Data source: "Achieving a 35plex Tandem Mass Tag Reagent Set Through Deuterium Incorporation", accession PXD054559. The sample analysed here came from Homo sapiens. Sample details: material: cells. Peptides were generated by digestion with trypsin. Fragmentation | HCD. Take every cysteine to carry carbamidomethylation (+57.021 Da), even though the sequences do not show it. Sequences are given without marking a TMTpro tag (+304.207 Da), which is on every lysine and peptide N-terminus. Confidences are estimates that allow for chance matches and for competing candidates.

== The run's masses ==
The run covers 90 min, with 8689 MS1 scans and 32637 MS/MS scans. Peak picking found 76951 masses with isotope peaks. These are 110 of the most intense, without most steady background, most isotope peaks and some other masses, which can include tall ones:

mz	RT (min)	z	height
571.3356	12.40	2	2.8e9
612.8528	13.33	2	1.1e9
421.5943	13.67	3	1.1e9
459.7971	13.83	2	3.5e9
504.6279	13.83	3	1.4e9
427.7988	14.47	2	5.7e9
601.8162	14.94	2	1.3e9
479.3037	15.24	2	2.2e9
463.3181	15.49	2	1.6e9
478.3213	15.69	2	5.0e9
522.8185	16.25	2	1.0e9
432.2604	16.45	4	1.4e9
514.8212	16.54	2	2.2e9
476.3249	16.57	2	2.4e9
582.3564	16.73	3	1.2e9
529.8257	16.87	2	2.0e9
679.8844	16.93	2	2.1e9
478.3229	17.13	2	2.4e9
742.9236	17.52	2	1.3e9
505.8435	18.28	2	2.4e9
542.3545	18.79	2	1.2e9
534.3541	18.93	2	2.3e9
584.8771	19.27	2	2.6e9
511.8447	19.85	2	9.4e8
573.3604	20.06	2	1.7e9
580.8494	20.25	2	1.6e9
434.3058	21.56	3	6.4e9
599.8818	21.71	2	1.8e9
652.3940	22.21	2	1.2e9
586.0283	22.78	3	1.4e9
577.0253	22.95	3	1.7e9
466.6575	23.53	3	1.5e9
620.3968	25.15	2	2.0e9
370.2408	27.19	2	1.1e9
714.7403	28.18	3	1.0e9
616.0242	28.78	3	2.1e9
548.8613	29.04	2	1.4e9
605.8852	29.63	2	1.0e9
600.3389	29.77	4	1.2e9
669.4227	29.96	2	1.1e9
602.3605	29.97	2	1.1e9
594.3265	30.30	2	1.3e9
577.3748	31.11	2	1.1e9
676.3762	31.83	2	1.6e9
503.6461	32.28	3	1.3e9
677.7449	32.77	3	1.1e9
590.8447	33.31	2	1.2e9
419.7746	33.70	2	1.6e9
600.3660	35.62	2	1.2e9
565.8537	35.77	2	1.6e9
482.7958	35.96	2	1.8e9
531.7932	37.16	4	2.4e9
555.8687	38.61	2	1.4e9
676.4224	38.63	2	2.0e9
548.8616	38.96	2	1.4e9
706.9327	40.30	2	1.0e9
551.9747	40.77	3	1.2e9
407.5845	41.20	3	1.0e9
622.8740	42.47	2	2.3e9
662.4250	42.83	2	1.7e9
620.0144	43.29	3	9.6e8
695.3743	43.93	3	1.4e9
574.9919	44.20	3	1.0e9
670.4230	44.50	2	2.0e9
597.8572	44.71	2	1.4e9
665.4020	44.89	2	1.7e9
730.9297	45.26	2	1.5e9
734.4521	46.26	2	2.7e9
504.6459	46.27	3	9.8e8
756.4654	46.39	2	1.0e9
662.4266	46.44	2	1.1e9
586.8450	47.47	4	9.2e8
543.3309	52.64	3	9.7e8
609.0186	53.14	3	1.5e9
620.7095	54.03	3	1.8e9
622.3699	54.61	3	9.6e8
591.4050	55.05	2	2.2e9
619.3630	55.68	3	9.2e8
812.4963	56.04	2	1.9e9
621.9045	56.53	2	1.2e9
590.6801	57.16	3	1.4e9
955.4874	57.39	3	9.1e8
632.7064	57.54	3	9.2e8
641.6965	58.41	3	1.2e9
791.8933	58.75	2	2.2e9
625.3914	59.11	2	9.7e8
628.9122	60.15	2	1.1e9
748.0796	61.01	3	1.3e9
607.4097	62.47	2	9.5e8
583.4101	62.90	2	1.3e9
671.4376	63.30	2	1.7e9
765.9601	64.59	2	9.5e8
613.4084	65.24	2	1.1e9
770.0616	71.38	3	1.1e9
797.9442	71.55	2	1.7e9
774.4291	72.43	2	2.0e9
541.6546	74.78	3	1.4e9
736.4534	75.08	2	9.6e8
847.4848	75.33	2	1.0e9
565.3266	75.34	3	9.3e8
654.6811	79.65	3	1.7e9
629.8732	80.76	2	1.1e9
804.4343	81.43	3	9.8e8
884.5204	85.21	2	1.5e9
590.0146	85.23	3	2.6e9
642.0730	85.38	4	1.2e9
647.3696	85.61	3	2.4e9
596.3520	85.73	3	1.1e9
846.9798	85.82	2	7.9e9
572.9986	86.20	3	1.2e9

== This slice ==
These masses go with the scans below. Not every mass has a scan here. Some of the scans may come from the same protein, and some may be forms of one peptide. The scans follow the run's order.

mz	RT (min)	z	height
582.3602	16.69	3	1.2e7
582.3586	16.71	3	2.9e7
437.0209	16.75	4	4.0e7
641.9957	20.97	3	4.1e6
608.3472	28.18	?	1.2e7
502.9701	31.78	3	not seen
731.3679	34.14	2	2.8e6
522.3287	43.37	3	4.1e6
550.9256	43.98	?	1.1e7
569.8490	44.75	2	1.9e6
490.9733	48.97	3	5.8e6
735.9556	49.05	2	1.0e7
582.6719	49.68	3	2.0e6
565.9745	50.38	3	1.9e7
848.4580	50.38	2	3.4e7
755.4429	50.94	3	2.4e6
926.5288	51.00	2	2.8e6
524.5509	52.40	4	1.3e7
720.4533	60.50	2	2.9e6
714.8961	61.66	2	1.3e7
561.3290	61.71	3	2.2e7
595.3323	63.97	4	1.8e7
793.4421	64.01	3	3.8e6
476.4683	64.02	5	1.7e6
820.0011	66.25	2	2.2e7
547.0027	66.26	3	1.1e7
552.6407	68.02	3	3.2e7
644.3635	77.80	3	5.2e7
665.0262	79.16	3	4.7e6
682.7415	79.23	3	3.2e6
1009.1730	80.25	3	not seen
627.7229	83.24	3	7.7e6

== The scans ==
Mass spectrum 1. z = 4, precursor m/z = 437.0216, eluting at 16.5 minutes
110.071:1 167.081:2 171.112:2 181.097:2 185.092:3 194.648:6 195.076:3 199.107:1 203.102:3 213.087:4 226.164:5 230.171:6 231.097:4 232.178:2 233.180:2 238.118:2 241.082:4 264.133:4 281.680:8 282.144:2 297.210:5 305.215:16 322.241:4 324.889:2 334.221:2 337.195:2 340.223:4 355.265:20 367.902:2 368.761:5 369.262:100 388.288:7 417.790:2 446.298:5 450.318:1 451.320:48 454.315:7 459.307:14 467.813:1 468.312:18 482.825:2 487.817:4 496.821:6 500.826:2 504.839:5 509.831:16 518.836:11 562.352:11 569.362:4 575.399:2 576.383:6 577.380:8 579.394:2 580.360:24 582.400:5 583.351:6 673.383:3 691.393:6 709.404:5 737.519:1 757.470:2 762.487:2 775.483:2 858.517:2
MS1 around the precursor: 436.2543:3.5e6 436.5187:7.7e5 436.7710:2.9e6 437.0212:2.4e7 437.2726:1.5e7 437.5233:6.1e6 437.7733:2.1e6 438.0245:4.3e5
Proposed peptide: KPTTEEK
Probability: 99%
Source protein: Large ribosomal subunit protein uL4 (RPL4, P36578)
Labelled peaks: y1+ at 451.320; y1++ at 226.164; y2+ at 580.360; y3+ at 709.404; b1+ at 737.519; b1++ at 369.262; b2++ at 417.790; b3++ at 468.312; b4++ at 518.836; y2-H2O+ at 562.352; y2-H2O++ at 281.680; y3-H2O+ at 691.393; b3-H2O++ at 459.307; b4-H2O++ at 509.831; internal PT-CO at 171.112; internal PT-H2O at 181.097; internal TT-H2O at 185.092; internal PT at 199.107; internal TT at 203.102; internal TE-H2O at 213.087; internal TE at 231.097; whole tag at 305.215

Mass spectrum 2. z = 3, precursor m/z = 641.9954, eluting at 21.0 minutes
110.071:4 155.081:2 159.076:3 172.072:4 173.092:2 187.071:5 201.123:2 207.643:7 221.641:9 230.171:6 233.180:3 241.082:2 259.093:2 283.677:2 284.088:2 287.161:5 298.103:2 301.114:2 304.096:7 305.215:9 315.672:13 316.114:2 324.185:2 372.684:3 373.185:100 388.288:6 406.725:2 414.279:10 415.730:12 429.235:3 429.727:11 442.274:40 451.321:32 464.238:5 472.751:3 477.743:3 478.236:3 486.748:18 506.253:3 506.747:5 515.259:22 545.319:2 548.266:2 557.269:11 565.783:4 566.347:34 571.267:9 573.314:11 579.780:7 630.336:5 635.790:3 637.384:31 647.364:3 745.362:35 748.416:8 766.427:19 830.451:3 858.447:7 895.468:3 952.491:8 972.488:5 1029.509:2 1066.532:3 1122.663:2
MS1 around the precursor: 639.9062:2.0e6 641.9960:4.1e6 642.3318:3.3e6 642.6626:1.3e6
Proposed peptide: HMGDLNGEEADK
Probability: 99%
Source protein: Midasin (MDN1, Q9NU22)
Labelled peaks: y1+ at 451.321; y2+ at 566.347; y2++ at 283.677; y3+ at 637.384; y4+ at 766.427; y5+ at 895.468; y6+ at 952.491; y7+ at 1066.532; b1+ at 442.274; b1++ at 221.641; b2+ at 573.314; b2++ at 287.161; b3+ at 630.336; b3++ at 315.672; b4+ at 745.362; b4++ at 373.185; b5+ at 858.447; b5++ at 429.727; b6+ at 972.488; b6++ at 486.748; b7+ at 1029.509; b7++ at 515.259; b8++ at 579.780; y4-H2O+ at 748.416; b6-H2O++ at 477.743; b6-NH3++ at 478.236; b7-H2O++ at 506.253; b7-NH3++ at 506.747; b8-NH3++ at 571.267; b9-NH3++ at 635.790; a1+ at 414.279; a2+ at 545.319; a5+ at 830.451; internal GE-CO at 159.076; internal NG at 172.072; internal GE at 187.071; internal EE-H2O at 241.082; internal EE at 259.093; internal GEE-H2O at 298.103; internal NGE at 301.114; internal MGD at 304.096; internal GEE at 316.114; immonium H at 110.071; whole tag at 305.215

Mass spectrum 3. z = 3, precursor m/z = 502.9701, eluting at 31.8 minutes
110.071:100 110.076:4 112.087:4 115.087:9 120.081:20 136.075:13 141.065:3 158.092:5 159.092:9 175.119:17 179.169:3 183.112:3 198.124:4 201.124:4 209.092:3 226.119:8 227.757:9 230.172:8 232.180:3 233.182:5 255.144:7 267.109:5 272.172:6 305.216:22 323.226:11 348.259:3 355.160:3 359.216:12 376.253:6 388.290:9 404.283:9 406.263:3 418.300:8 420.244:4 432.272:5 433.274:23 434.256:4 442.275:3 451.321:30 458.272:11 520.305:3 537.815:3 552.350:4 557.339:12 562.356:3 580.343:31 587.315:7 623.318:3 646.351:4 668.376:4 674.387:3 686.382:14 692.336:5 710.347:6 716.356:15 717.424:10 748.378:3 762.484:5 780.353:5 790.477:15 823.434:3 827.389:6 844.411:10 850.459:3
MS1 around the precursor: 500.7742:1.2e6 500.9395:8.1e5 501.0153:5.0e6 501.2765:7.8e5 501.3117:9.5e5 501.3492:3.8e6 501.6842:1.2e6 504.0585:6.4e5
Proposed peptide: QFPLHEK
Probability: 75%
Alternatives: none of these, probability 25%
Source protein: Midasin (MDN1, Q9NU22), if the peptide is right
Labelled peaks: y1+ at 451.321; y3+ at 717.424; y3++ at 359.216; y6++ at 537.815; b1+ at 433.274; b2+ at 580.343; b4+ at 790.477; y2-H2O+ at 562.356; a2+ at 552.350; a4+ at 762.484; internal HE at 267.109; immonium H at 110.071; immonium F at 120.081; whole tag at 305.216

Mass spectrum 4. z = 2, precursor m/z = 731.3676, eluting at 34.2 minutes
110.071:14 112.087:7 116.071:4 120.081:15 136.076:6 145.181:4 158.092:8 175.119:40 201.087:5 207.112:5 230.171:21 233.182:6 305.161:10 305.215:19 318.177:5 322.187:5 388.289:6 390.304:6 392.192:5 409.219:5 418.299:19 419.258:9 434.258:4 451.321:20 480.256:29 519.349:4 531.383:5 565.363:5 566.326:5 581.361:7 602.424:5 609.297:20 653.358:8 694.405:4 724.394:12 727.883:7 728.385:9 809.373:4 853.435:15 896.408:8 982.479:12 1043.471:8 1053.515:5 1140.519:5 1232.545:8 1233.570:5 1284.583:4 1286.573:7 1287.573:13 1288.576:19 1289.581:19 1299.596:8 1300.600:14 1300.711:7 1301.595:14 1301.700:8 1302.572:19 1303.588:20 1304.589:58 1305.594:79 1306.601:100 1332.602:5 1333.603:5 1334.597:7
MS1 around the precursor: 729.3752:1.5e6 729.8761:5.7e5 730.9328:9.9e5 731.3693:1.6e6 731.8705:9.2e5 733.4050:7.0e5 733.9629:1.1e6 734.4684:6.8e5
Proposed peptide: NFSAEEASFR
Probability: 99%
Source protein: Autophagy-related protein 2 homolog B (ATG2B, Q96BY7)
Labelled peaks: y1+ at 175.119; y2+ at 322.187; y3+ at 409.219; y4+ at 480.256; y5+ at 609.297; y7+ at 809.373; y8+ at 896.408; y9+ at 1043.471; b1+ at 419.258; b2+ at 566.326; b3+ at 653.358; b4+ at 724.394; b5+ at 853.435; b6+ at 982.479; b7+ at 1053.515; y1-NH3+ at 158.092; y2-NH3+ at 305.161; y3-NH3+ at 392.192; immonium R-NH3 at 112.087; immonium F at 120.081; whole tag at 305.215

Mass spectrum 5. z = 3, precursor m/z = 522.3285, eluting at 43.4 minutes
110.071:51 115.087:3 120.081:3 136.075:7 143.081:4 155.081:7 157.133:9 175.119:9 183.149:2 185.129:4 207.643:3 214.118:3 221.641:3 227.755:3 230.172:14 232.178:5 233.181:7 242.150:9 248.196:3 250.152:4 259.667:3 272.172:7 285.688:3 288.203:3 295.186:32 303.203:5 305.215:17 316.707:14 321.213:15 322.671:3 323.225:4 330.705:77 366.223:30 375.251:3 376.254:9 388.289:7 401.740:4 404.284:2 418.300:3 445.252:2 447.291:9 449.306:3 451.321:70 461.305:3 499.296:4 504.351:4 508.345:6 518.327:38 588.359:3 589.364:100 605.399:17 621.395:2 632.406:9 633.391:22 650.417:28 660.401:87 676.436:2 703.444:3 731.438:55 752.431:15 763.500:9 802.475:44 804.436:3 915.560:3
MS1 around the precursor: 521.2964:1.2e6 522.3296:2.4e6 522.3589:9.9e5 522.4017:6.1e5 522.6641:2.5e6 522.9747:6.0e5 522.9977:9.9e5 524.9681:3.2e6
Proposed peptide: AAAAAAALQAK
Probability: 99%
Source protein: Large ribosomal subunit protein uL4 (RPL4, P36578)
Labelled peaks: y1+ at 451.321; y3+ at 650.417; y4+ at 763.500; b1+ at 376.254; b2+ at 447.291; b3+ at 518.327; b4+ at 589.364; b5+ at 660.401; b6+ at 731.438; b7+ at 802.475; b8+ at 915.560; y2-H2O+ at 504.351; y3-H2O+ at 632.406; y3-NH3+ at 633.391; a6+ at 703.444; internal AA-CO at 115.087; internal AA at 143.081; internal AL-CO at 157.133; internal AL at 185.129; internal AAA at 214.118; internal LQ at 242.150; whole tag at 305.215

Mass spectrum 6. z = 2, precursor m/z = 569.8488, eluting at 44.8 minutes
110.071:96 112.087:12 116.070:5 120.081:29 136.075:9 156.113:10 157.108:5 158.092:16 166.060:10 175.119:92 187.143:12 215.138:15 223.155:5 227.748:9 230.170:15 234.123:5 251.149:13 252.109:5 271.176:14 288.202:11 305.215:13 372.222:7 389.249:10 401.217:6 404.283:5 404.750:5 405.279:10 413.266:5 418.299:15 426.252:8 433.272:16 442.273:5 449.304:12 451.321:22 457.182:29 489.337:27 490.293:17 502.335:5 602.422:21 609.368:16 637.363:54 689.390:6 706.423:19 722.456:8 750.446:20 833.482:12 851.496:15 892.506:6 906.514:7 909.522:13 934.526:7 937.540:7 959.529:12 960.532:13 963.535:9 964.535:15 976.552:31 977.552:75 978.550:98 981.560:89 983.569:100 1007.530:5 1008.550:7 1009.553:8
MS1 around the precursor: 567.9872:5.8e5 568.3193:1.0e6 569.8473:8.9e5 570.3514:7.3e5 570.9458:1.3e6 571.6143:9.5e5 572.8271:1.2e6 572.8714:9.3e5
Proposed peptide: QGFITLR
Probability: 99%
Source protein: Midasin (MDN1, Q9NU22)
Labelled peaks: y1+ at 175.119; y2+ at 288.202; y3+ at 389.249; y4+ at 502.335; y6+ at 706.423; b1+ at 433.272; b2+ at 490.293; b3+ at 637.363; b4+ at 750.446; b5+ at 851.496; y1-H2O+ at 157.108; y1-NH3+ at 158.092; y2-NH3+ at 271.176; y3-NH3+ at 372.222; y6-NH3+ at 689.390; b5-H2O+ at 833.482; a1+ at 405.279; a3+ at 609.368; a4+ at 722.456; immonium R-NH3 at 112.087; immonium F at 120.081; whole tag at 305.215

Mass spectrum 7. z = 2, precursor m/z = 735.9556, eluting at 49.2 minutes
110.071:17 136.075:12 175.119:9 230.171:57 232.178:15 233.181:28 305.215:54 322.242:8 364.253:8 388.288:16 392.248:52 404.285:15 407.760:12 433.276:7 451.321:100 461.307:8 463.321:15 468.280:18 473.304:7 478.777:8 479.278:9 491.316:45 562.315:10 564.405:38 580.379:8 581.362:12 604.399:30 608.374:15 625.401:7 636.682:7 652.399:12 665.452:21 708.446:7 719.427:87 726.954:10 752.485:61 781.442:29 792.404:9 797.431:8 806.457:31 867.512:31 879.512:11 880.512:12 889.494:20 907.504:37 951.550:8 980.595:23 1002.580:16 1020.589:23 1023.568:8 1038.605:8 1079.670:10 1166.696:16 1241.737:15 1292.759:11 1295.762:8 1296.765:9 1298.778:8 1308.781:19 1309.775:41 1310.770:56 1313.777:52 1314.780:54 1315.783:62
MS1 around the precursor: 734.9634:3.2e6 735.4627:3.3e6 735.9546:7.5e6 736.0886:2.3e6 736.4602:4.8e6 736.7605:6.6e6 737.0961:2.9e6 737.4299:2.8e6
Proposed peptide: SVLDSTLK
Probability: 99%
Source protein: Midasin (MDN1, Q9NU22)
Labelled peaks: y1+ at 451.321; y2+ at 564.405; y3+ at 665.452; y4+ at 752.485; y5+ at 867.512; y6+ at 980.595; y7+ at 1079.670; b1+ at 392.248; b2+ at 491.316; b3+ at 604.399; b4+ at 719.427; b5+ at 806.457; b6+ at 907.504; b7+ at 1020.589; b2-H2O+ at 473.304; b6-H2O+ at 889.494; b7-H2O+ at 1002.580; a1+ at 364.253; a2+ at 463.321; a6+ at 879.512; precursor-H2O++ at 726.954; whole tag at 305.215; a6+ iso1 at 880.512

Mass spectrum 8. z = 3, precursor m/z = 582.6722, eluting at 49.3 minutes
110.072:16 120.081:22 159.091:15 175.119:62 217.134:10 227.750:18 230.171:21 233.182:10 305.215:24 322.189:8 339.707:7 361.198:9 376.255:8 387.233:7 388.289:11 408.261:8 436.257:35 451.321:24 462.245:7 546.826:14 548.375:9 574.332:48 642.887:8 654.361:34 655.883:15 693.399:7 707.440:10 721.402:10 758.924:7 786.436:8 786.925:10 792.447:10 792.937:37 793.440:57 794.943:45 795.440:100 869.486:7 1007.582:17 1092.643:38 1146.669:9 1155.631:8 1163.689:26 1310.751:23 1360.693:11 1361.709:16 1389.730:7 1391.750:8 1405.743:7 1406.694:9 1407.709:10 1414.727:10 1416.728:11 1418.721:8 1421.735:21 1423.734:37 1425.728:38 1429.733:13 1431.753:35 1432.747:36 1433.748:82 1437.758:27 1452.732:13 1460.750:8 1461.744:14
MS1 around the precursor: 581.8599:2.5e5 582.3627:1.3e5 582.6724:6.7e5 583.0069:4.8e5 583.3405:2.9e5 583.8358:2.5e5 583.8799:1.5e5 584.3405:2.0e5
Proposed peptide: MFAPTKTWR
Probability: 99%
Source protein: Large ribosomal subunit protein uL4 (RPL4, P36578)
Labelled peaks: y1+ at 175.119; y2+ at 361.198; y3+ at 462.245; y6+ at 1092.643; y6++ at 546.826; y7+ at 1163.689; y8+ at 1310.751; y8++ at 655.883; b1+ at 436.257; b3+ at 654.361; b6++ at 642.887; b7++ at 693.399; b8++ at 786.436; y7-NH3+ at 1146.669; a1+ at 408.261; immonium F at 120.081; immonium W at 159.091; whole tag at 305.215

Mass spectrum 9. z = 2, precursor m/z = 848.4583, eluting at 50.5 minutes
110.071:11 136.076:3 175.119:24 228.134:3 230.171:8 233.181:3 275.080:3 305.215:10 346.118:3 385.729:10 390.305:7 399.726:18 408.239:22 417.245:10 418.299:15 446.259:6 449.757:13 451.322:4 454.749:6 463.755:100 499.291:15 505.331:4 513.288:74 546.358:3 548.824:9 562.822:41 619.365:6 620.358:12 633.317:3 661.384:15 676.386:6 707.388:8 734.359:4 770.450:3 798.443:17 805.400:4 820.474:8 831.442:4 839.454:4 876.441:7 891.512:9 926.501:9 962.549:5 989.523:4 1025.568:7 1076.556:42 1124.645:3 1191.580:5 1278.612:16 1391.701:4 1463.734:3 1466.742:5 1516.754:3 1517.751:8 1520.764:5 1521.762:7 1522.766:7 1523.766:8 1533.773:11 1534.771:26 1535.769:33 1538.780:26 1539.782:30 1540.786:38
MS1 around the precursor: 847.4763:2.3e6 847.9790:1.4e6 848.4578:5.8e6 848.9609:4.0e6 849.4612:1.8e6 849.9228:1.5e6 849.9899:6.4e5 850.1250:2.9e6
Proposed peptide: LSDSIAATSELER
Probability: 99%
Source protein: Thyroid receptor-interacting protein 11 (TRIP11, Q15643)
Labelled peaks: y1+ at 175.119; y3+ at 417.245; y5+ at 633.317; y6+ at 734.359; y7+ at 805.400; y8+ at 876.441; y9+ at 989.523; y10+ at 1076.556; y11+ at 1191.580; y12+ at 1278.612; b1+ at 418.299; b2+ at 505.331; b3+ at 620.358; b4+ at 707.388; b5+ at 820.474; b6+ at 891.512; b7+ at 962.549; a1+ at 390.305; precursor-H2O++ at 839.454; whole tag at 305.215

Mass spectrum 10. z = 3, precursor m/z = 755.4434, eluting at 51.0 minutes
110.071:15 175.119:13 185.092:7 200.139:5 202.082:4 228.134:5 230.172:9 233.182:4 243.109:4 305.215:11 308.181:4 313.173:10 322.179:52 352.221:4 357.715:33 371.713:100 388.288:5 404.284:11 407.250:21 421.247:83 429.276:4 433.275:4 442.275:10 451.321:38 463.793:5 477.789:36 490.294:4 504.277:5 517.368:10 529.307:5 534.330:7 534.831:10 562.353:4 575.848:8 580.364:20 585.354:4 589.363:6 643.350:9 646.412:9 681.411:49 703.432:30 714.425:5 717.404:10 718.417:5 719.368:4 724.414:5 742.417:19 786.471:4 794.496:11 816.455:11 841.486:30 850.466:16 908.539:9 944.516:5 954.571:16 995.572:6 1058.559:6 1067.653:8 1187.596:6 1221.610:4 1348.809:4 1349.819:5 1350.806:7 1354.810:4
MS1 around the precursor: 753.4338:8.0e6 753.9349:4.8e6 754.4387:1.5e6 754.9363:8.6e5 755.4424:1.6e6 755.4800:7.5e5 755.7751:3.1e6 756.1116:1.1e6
Proposed peptide: HSNVVILTTSNITEK
Probability: 99%
Source protein: Pachytene checkpoint protein 2 homolog (TRIP13, Q15645)
Labelled peaks: y1+ at 451.321; y2+ at 580.364; y3+ at 681.411; y4+ at 794.496; y5+ at 908.539; y6+ at 995.572; b1+ at 442.275; b2+ at 529.307; b3+ at 643.350; b3++ at 322.179; b4+ at 742.417; b4++ at 371.713; b5+ at 841.486; b5++ at 421.247; b6+ at 954.571; b6++ at 477.789; b7+ at 1067.653; b7++ at 534.330; y2-H2O+ at 562.353; b3-H2O++ at 313.173; b4-H2O+ at 724.414; b8-H2O++ at 575.848; a4+ at 714.425; internal NI-CO at 200.139; internal SN at 202.082; internal NI at 228.134; immonium H at 110.071; whole tag at 305.215

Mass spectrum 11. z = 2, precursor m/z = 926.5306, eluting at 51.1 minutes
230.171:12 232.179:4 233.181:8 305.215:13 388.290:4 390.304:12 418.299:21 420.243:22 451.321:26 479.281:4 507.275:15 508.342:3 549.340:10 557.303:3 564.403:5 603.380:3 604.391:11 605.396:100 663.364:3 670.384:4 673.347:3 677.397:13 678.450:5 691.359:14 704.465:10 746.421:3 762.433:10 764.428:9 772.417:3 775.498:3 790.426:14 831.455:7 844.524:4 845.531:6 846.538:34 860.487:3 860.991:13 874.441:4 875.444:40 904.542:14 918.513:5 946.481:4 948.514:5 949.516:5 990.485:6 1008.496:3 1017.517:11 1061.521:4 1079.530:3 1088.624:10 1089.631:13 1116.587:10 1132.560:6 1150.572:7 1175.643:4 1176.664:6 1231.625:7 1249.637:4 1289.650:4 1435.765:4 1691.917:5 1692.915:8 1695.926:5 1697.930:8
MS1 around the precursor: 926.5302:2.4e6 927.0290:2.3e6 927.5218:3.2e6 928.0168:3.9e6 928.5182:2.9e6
Proposed peptide: IMQSPSPENLK
Probability: 99%
Source protein: Midasin (MDN1, Q9NU22)
Labelled peaks: y1+ at 451.321; y2+ at 564.403; y3+ at 678.450; y5+ at 904.542; y7+ at 1088.624; b1+ at 418.299; b2+ at 549.340; b3+ at 677.397; b4+ at 764.428; b6+ at 948.514; b4-H2O+ at 746.421; a1+ at 390.304; whole tag at 305.215; b6+ iso1 at 949.516; y7+ iso1 at 1089.631

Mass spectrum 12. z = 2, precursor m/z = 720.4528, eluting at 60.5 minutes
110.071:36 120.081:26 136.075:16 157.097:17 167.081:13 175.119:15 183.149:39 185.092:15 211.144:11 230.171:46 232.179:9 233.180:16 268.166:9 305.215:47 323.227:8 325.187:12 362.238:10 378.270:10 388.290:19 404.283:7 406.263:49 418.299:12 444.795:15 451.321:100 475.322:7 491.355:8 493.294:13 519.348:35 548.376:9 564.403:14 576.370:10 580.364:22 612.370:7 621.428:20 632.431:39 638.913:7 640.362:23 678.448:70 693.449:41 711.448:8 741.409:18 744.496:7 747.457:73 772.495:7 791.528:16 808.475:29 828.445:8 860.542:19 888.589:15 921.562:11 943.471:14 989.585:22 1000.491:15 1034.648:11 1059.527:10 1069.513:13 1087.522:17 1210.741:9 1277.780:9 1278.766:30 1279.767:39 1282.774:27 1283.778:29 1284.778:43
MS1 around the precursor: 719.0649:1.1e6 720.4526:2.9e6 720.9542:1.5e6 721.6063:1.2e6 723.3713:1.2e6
Proposed peptide: TILDIEK
Probability: 65%
Alternatives: TLIDLEK, probability 35%
Source protein: Cytoplasmic FMR1-interacting protein 1 (CYFIP1, Q7L576) (or a close relative)
Labelled peaks, taking the likeliest candidate: y1+ at 451.321; y2+ at 580.364; y3+ at 693.449; y4+ at 808.475; y5+ at 921.562; y6+ at 1034.648; b1+ at 406.263; b2+ at 519.348; b3+ at 632.431; b4+ at 747.457; b5+ at 860.542; b6+ at 989.585; a1+ at 378.270; a2+ at 491.355; precursor-H2O++ at 711.448; whole tag at 305.215

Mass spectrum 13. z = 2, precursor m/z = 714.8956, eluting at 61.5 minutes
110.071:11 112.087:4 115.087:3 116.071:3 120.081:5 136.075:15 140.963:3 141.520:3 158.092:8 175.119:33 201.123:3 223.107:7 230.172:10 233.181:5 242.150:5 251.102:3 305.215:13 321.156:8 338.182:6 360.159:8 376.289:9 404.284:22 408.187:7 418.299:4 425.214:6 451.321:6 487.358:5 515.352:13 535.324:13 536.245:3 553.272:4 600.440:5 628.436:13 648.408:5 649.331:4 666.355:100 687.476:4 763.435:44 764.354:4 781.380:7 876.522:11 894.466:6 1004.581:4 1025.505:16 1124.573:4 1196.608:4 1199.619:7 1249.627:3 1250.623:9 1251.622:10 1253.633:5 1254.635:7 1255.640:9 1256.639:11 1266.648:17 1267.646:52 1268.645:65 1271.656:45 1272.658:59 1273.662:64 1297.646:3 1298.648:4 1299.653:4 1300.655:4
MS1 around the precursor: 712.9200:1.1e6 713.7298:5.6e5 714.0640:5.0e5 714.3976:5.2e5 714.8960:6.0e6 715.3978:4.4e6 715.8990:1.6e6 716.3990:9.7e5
Proposed peptide: VMLDLQSYR
Probability: 99%
Source protein: Midasin (MDN1, Q9NU22)
Labelled peaks: y1+ at 175.119; y2+ at 338.182; y3+ at 425.214; y4+ at 553.272; y5+ at 666.355; y6+ at 781.380; y7+ at 894.466; y8+ at 1025.505; b1+ at 404.284; b2+ at 535.324; b3+ at 648.408; b4+ at 763.435; b5+ at 876.522; b6+ at 1004.581; y1-NH3+ at 158.092; y2-NH3+ at 321.156; y3-NH3+ at 408.187; y4-NH3+ at 536.245; y5-NH3+ at 649.331; y6-NH3+ at 764.354; a1+ at 376.289; internal MLD at 360.159; immonium R-NH3 at 112.087; immonium Y at 136.075; whole tag at 305.215

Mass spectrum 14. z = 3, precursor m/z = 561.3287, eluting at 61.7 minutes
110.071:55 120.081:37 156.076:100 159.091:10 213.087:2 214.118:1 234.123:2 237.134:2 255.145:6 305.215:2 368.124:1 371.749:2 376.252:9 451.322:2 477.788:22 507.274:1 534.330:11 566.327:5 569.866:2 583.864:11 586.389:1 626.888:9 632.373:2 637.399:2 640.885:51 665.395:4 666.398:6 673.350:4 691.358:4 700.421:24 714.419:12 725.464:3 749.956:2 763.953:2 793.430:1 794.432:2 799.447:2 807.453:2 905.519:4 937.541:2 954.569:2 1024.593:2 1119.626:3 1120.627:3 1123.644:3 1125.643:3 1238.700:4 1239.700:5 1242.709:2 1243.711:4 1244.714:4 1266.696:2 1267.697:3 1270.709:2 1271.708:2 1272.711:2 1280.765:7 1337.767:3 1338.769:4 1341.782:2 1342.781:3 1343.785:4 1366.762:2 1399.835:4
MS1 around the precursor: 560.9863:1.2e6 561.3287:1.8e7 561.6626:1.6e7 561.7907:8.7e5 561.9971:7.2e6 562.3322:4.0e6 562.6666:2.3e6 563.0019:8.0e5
Proposed peptide: APIRPDIVNFVH
Probability: 99%
Source protein: Large ribosomal subunit protein uL4 (RPL4, P36578)
Labelled peaks: y1+ at 156.076; y2+ at 255.145; b1+ at 376.252; b3+ at 586.389; b4++ at 371.749; b6+ at 954.569; b6++ at 477.788; b7++ at 534.330; b8++ at 583.864; b9+ at 1280.765; b9++ at 640.885; b10++ at 714.419; b11++ at 763.953; y2-H2O+ at 237.134; b4-NH3+ at 725.464; b6-NH3+ at 937.541; b9-NH3++ at 632.373; internal PD at 213.087; internal VN at 214.118; immonium H at 110.071; immonium F at 120.081; whole tag at 305.215

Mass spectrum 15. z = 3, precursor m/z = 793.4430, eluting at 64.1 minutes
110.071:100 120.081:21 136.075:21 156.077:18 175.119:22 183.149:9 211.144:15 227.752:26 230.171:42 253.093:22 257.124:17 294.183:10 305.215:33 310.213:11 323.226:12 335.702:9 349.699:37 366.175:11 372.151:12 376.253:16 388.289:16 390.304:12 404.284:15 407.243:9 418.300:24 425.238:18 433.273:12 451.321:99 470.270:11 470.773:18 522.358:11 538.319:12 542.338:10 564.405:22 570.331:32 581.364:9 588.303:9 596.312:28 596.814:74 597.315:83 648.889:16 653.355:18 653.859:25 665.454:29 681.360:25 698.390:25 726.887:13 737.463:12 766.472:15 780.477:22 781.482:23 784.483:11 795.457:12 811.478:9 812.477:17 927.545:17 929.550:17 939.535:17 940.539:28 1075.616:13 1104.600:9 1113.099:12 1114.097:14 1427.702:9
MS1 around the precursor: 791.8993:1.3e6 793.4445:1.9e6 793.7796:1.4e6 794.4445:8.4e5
Proposed peptide: AGHQLQHDLFFDTLK
Probability: 99%
Source protein: Glycine dehydrogenase (decarboxylating), mitochondrial (GLDC, P23378)
Labelled peaks: y1+ at 451.321; y2+ at 564.405; y3+ at 665.454; y4+ at 780.477; y5+ at 927.545; b1+ at 376.253; b2+ at 433.273; b3+ at 570.331; b4+ at 698.390; b4++ at 349.699; b5+ at 811.478; b6+ at 939.535; b6++ at 470.270; b8++ at 596.312; b4-NH3+ at 681.360; a3+ at 542.338; internal HDL at 366.175; immonium H at 110.071; immonium F at 120.081; whole tag at 305.215

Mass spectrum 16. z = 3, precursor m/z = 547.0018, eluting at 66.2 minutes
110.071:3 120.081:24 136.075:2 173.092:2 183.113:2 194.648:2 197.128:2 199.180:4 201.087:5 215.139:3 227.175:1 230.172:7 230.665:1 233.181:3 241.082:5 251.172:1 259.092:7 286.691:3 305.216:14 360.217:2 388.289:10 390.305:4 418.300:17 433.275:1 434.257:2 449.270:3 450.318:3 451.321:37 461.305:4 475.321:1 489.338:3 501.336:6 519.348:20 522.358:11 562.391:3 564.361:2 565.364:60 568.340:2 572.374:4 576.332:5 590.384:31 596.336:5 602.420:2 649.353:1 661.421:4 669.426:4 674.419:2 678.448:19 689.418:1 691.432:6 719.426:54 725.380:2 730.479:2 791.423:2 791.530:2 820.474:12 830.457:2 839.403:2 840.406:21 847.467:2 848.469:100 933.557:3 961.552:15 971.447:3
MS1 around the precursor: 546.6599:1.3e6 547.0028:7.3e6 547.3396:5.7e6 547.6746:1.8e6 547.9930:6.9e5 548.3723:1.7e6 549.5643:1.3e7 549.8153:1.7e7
Proposed peptide: LTAEELLNK
Probability: 99%
Source protein: AP2-associated protein kinase 1 (AAK1, Q2M2I8)
Labelled peaks: y1+ at 451.321; y2+ at 565.364; y3+ at 678.448; y4+ at 791.530; b1+ at 418.300; b2+ at 519.348; b3+ at 590.384; b4+ at 719.426; b5+ at 848.469; b6+ at 961.552; y3-NH3+ at 661.421; b2-H2O+ at 501.336; b3-H2O+ at 572.374; b5-H2O+ at 830.457; a1+ at 390.305; a3+ at 562.391; a4+ at 691.432; a5+ at 820.474; a6+ at 933.557; internal TA at 173.092; internal LL-CO at 199.180; internal AE at 201.087; internal LL at 227.175; internal EE-H2O at 241.082; internal EE at 259.092; whole tag at 305.216

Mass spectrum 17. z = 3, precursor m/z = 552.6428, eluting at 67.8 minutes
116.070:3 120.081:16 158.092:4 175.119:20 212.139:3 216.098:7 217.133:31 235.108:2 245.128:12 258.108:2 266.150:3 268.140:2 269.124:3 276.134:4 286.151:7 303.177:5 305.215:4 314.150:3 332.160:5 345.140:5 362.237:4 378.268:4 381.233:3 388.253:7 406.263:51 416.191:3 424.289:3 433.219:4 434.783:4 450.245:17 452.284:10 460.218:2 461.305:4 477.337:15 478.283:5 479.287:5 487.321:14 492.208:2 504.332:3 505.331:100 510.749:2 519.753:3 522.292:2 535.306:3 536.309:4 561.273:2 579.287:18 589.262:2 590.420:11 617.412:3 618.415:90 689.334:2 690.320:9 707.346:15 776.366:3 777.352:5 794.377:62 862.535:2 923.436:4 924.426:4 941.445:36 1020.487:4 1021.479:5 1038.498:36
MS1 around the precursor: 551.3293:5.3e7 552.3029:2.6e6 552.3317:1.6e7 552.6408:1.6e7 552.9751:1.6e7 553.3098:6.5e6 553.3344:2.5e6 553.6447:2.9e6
Proposed peptide: TVLPFSQEFQR
Probability: 99%
Source protein: Cytoplasmic FMR1-interacting protein 1 (CYFIP1, Q7L576)
Labelled peaks: y1+ at 175.119; y2+ at 303.177; y3+ at 450.245; y4+ at 579.287; y5+ at 707.346; y6+ at 794.377; y7+ at 941.445; y8+ at 1038.498; y8++ at 519.753; b1+ at 406.263; b2+ at 505.331; b3+ at 618.415; b5+ at 862.535; y1-NH3+ at 158.092; y2-NH3+ at 286.151; y3-NH3+ at 433.219; y4-H2O+ at 561.273; y5-H2O+ at 689.334; y5-NH3+ at 690.320; y6-H2O+ at 776.366; y6-NH3+ at 777.352; y7-H2O+ at 923.436; y7-NH3+ at 924.426; y8-H2O+ at 1020.487; y8-NH3+ at 1021.479; y8-H2O++ at 510.749; b2-H2O+ at 487.321; a1+ at 378.268; a2+ at 477.337; a3+ at 590.420; internal SQ at 216.098; internal PF-CO at 217.133; internal FS at 235.108; internal PF at 245.128; internal QE at 258.108; internal FQ at 276.134; internal PFS-H2O at 314.150; internal PFS at 332.160; internal SQE at 345.140; internal PFSQ at 460.218; internal FSQE at 492.208; internal PFSQE at 589.262; immonium F at 120.081; whole tag at 305.215

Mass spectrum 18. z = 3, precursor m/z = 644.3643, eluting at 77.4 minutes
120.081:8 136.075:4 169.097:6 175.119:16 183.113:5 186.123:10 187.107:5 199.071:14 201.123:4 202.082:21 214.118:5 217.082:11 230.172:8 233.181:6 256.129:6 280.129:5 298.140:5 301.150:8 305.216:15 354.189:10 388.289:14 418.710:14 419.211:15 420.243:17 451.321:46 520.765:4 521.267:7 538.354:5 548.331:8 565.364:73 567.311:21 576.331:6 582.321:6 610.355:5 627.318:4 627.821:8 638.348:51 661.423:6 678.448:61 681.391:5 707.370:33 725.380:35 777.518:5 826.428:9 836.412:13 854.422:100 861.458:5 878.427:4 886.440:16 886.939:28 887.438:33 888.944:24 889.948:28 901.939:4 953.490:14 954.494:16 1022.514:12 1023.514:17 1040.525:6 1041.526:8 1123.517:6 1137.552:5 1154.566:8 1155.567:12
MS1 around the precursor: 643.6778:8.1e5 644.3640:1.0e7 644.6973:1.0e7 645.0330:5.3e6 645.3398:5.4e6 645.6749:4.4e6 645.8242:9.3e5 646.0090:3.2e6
Proposed peptide: DFASEVSNVLNK
Probability: 99%
Source protein: Signal transducing adapter molecule 1 (STAM, Q92783)
Labelled peaks: y1+ at 451.321; y2+ at 565.364; y3+ at 678.448; y4+ at 777.518; b1+ at 420.243; b2+ at 567.311; b3+ at 638.348; b4+ at 725.380; b5+ at 854.422; b6+ at 953.490; b7+ at 1040.525; b8+ at 1154.566; y3-NH3+ at 661.423; b4-H2O+ at 707.370; b5-H2O+ at 836.412; b7-H2O+ at 1022.514; a3+ at 610.355; a5+ at 826.428; internal VS-H2O at 169.097; internal NV-CO at 186.123; internal VS at 187.107; internal SE-H2O at 199.071; internal SN at 202.082; internal NV at 214.118; internal SE at 217.082; internal VSN at 301.150; immonium F at 120.081; whole tag at 305.216; b6+ iso1 at 954.494; b7+ iso1 at 1041.526

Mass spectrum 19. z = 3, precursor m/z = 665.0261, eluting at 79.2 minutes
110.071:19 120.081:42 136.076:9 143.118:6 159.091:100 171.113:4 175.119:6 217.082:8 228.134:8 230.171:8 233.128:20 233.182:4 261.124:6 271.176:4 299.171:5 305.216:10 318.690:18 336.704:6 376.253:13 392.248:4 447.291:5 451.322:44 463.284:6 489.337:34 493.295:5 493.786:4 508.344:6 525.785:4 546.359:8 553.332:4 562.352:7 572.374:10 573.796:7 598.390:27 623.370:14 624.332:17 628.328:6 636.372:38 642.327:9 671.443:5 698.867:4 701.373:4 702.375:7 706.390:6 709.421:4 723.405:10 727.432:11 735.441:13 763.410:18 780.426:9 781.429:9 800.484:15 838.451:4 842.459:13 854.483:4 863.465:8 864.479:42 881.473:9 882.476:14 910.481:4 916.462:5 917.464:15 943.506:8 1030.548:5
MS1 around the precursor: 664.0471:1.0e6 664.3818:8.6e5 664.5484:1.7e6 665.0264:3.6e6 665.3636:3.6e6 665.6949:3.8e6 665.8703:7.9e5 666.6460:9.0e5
Proposed peptide: ALM[Oxidation]VEWTDEFK
Probability: 99%
Source protein: Signal transducing adapter molecule 1 (STAM, Q92783)
Labelled peaks: y1+ at 451.322; y2+ at 598.390; y3+ at 727.432; y4+ at 842.459; y5+ at 943.506; b1+ at 376.253; b2+ at 489.337; b3+ at 636.372; b4+ at 735.441; b5+ at 864.479; y3-H2O+ at 709.421; b3-CH4SO+ at 572.374; b4-CH4SO+ at 671.443; b5-CH4SO+ at 800.484; internal TD at 217.082; immonium F at 120.081; immonium W at 159.091; whole tag at 305.216

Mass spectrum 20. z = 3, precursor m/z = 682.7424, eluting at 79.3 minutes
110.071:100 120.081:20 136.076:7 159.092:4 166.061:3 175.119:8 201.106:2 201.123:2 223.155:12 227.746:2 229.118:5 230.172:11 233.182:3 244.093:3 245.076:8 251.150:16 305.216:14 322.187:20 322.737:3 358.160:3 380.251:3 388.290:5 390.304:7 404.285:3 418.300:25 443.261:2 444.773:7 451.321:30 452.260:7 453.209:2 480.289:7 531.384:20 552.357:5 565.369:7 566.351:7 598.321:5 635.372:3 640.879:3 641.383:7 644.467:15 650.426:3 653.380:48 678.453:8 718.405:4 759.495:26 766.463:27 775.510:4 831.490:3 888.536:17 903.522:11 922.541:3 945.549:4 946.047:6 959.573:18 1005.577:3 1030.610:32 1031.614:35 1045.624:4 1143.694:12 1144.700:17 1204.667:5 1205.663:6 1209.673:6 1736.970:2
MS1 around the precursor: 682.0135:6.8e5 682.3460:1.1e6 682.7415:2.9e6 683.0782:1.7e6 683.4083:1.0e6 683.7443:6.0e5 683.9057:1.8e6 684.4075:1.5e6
Proposed peptide: IILDEAALHLSDK
Probability: 99%
Source protein: Autophagy-related protein 2 homolog B (ATG2B, Q96BY7)
Labelled peaks: y1+ at 451.321; y2+ at 566.351; y3+ at 653.380; y4+ at 766.463; y5+ at 903.522; y5++ at 452.260; b1+ at 418.300; b2+ at 531.384; b3+ at 644.467; b4+ at 759.495; b5+ at 888.536; b6+ at 959.573; b7+ at 1030.610; b8+ at 1143.694; b9++ at 640.879; y3-H2O+ at 635.372; y5-H2O++ at 443.261; a1+ at 390.304; internal LS at 201.123; internal LH-CO at 223.155; internal LD at 229.118; internal DE at 245.076; internal LH at 251.150; internal ALH at 322.187; internal LDE at 358.160; internal HLSD at 453.209; immonium H at 110.071; whole tag at 305.216; b7+ iso1 at 1031.614; b8+ iso1 at 1144.700

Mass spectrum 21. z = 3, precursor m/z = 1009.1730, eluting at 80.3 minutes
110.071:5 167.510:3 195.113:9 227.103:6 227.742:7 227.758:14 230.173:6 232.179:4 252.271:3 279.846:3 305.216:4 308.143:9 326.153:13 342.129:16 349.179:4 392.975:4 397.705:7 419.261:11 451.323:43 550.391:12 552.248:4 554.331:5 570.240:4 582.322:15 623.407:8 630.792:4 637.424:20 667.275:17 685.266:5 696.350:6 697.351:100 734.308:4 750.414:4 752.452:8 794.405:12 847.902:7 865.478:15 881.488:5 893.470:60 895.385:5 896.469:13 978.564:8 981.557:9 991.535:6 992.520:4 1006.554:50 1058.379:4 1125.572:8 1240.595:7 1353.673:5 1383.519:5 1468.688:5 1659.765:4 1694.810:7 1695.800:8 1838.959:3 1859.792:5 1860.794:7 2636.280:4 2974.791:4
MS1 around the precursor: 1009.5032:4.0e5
Proposed peptide: NYDPVLPPMPEDIDDEEDSVK
Probability: 90%
Source protein: MAGUK p55 subfamily member 7 (MPP7, Q5T2T1)
Labelled peaks: y1+ at 451.323; y2+ at 550.391; y3+ at 637.424; y4+ at 752.452; y5+ at 881.488; y7+ at 1125.572; y8+ at 1240.595; y9+ at 1353.673; y10+ at 1468.688; y12+ at 1694.810; y12++ at 847.902; b1+ at 419.261; b2+ at 582.322; b3+ at 697.351; b4+ at 794.405; b5+ at 893.470; b6+ at 1006.554; y6-H2O+ at 992.520; a2+ at 554.331; a5+ at 865.478; a6+ at 978.564; internal PP at 195.113; internal PE at 227.103; internal PPM at 326.153; internal PED at 342.129; internal PPMPE at 552.248; internal PEDID at 570.240; internal PPMPED at 667.275; internal PEDIDD at 685.266; whole tag at 305.216; y12+ iso1 at 1695.800

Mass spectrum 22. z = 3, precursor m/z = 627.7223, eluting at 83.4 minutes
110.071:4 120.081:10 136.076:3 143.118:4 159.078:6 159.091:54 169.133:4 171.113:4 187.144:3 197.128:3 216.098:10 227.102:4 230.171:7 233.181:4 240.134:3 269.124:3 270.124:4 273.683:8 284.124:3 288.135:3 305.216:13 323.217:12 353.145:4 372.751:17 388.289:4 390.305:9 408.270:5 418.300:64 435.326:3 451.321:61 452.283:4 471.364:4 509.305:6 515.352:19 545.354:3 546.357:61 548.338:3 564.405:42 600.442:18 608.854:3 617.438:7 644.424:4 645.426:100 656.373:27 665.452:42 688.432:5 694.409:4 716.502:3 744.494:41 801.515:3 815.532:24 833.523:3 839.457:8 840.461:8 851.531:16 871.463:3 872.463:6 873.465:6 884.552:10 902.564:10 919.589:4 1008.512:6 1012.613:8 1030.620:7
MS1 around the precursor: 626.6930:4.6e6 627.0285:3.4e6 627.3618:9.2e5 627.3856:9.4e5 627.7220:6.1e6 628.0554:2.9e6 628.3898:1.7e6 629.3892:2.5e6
Proposed peptide: LQVVASQWTLK
Probability: 99%
Source protein: Midasin (MDN1, Q9NU22)
Labelled peaks: y1+ at 451.321; y2+ at 564.405; y3+ at 665.452; y4+ at 851.531; b1+ at 418.300; b2+ at 546.357; b3+ at 645.426; b4+ at 744.494; b5+ at 815.532; b6+ at 902.564; b7+ at 1030.620; y4-H2O+ at 833.523; b6-H2O+ at 884.552; b7-H2O+ at 1012.613; a1+ at 390.305; a4+ at 716.502; internal VA-CO at 143.118; internal AS at 159.078; internal VA at 171.113; internal SQ at 216.098; internal WT-H2O at 270.124; internal WT at 288.135; immonium W at 159.091; whole tag at 305.216

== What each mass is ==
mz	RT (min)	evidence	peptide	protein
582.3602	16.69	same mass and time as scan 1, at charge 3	KPTTEEK	RPL4
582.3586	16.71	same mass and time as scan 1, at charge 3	KPTTEEK	RPL4
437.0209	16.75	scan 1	KPTTEEK	RPL4
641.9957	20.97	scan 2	HMGDLNGEEADK	MDN1
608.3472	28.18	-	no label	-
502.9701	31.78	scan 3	QFPLHEK (uncertain)	MDN1, if the peptide is right
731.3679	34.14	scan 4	NFSAEEASFR	ATG2B
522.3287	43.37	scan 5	AAAAAAALQAK	RPL4
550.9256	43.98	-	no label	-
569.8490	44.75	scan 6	QGFITLR	MDN1
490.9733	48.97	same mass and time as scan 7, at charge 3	SVLDSTLK	MDN1
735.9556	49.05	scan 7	SVLDSTLK	MDN1
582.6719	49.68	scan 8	MFAPTKTWR	RPL4
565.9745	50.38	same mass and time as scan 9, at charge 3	LSDSIAATSELER	TRIP11
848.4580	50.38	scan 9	LSDSIAATSELER	TRIP11
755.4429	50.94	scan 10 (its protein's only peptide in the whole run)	HSNVVILTTSNITEK	TRIP13 (rests on one peptide)
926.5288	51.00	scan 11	IMQSPSPENLK	MDN1
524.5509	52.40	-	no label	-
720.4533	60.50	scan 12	TILDIEK (I or L uncertain)	CYFIP1 (or a close relative)
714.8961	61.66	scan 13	VMLDLQSYR	MDN1
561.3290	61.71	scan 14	APIRPDIVNFVH	RPL4
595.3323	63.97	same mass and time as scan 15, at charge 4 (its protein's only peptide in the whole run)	AGHQLQHDLFFDTLK	GLDC (rests on one peptide)
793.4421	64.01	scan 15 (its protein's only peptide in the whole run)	AGHQLQHDLFFDTLK	GLDC (rests on one peptide)
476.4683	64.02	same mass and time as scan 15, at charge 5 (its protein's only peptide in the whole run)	AGHQLQHDLFFDTLK	GLDC (rests on one peptide)
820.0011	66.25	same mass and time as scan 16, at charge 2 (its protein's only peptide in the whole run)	LTAEELLNK	AAK1 (rests on one peptide)
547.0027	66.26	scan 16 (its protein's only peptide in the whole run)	LTAEELLNK	AAK1 (rests on one peptide)
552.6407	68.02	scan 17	TVLPFSQEFQR	CYFIP1
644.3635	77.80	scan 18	DFASEVSNVLNK	STAM
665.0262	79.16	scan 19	ALM[Oxidation]VEWTDEFK	STAM
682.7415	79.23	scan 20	IILDEAALHLSDK	ATG2B
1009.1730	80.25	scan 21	NYDPVLPPMPEDIDDEEDSVK	MPP7
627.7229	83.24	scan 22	LQVVASQWTLK	MDN1

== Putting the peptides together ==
- Scans 1, 5, 8 and 14: 4 peptides of Large ribosomal subunit protein uL4 (RPL4, P36578). These scans cover residues 30-41, 101-109, 354-364 and 417-423 of its 427 residues.
- Scans 2, 6, 7, 11, 13 and 22: 6 peptides of Midasin (MDN1, Q9NU22). These scans cover residues 1249-1257, 1267-1273, 2489-2499, 2848-2858, 3049-3056 and 4762-4773 of its 5596 residues. Scan 3 may belong here too.
- Scans 4 and 20: 2 peptides of Autophagy-related protein 2 homolog B (ATG2B, Q96BY7). These scans cover residues 1282-1294 and 1793-1802 of its 2078 residues.
- Scans 12 and 17: 2 peptides of Cytoplasmic FMR1-interacting protein 1 (CYFIP1, Q7L576). These scans cover residues 588-594 and 867-877 of its 1253 residues. 1 of the peptides could also come from a close relative.
- Scans 18 and 19: 2 peptides of Signal transducing adapter molecule 1 (STAM, Q92783). These scans cover residues 88-99 and 110-120 of its 540 residues.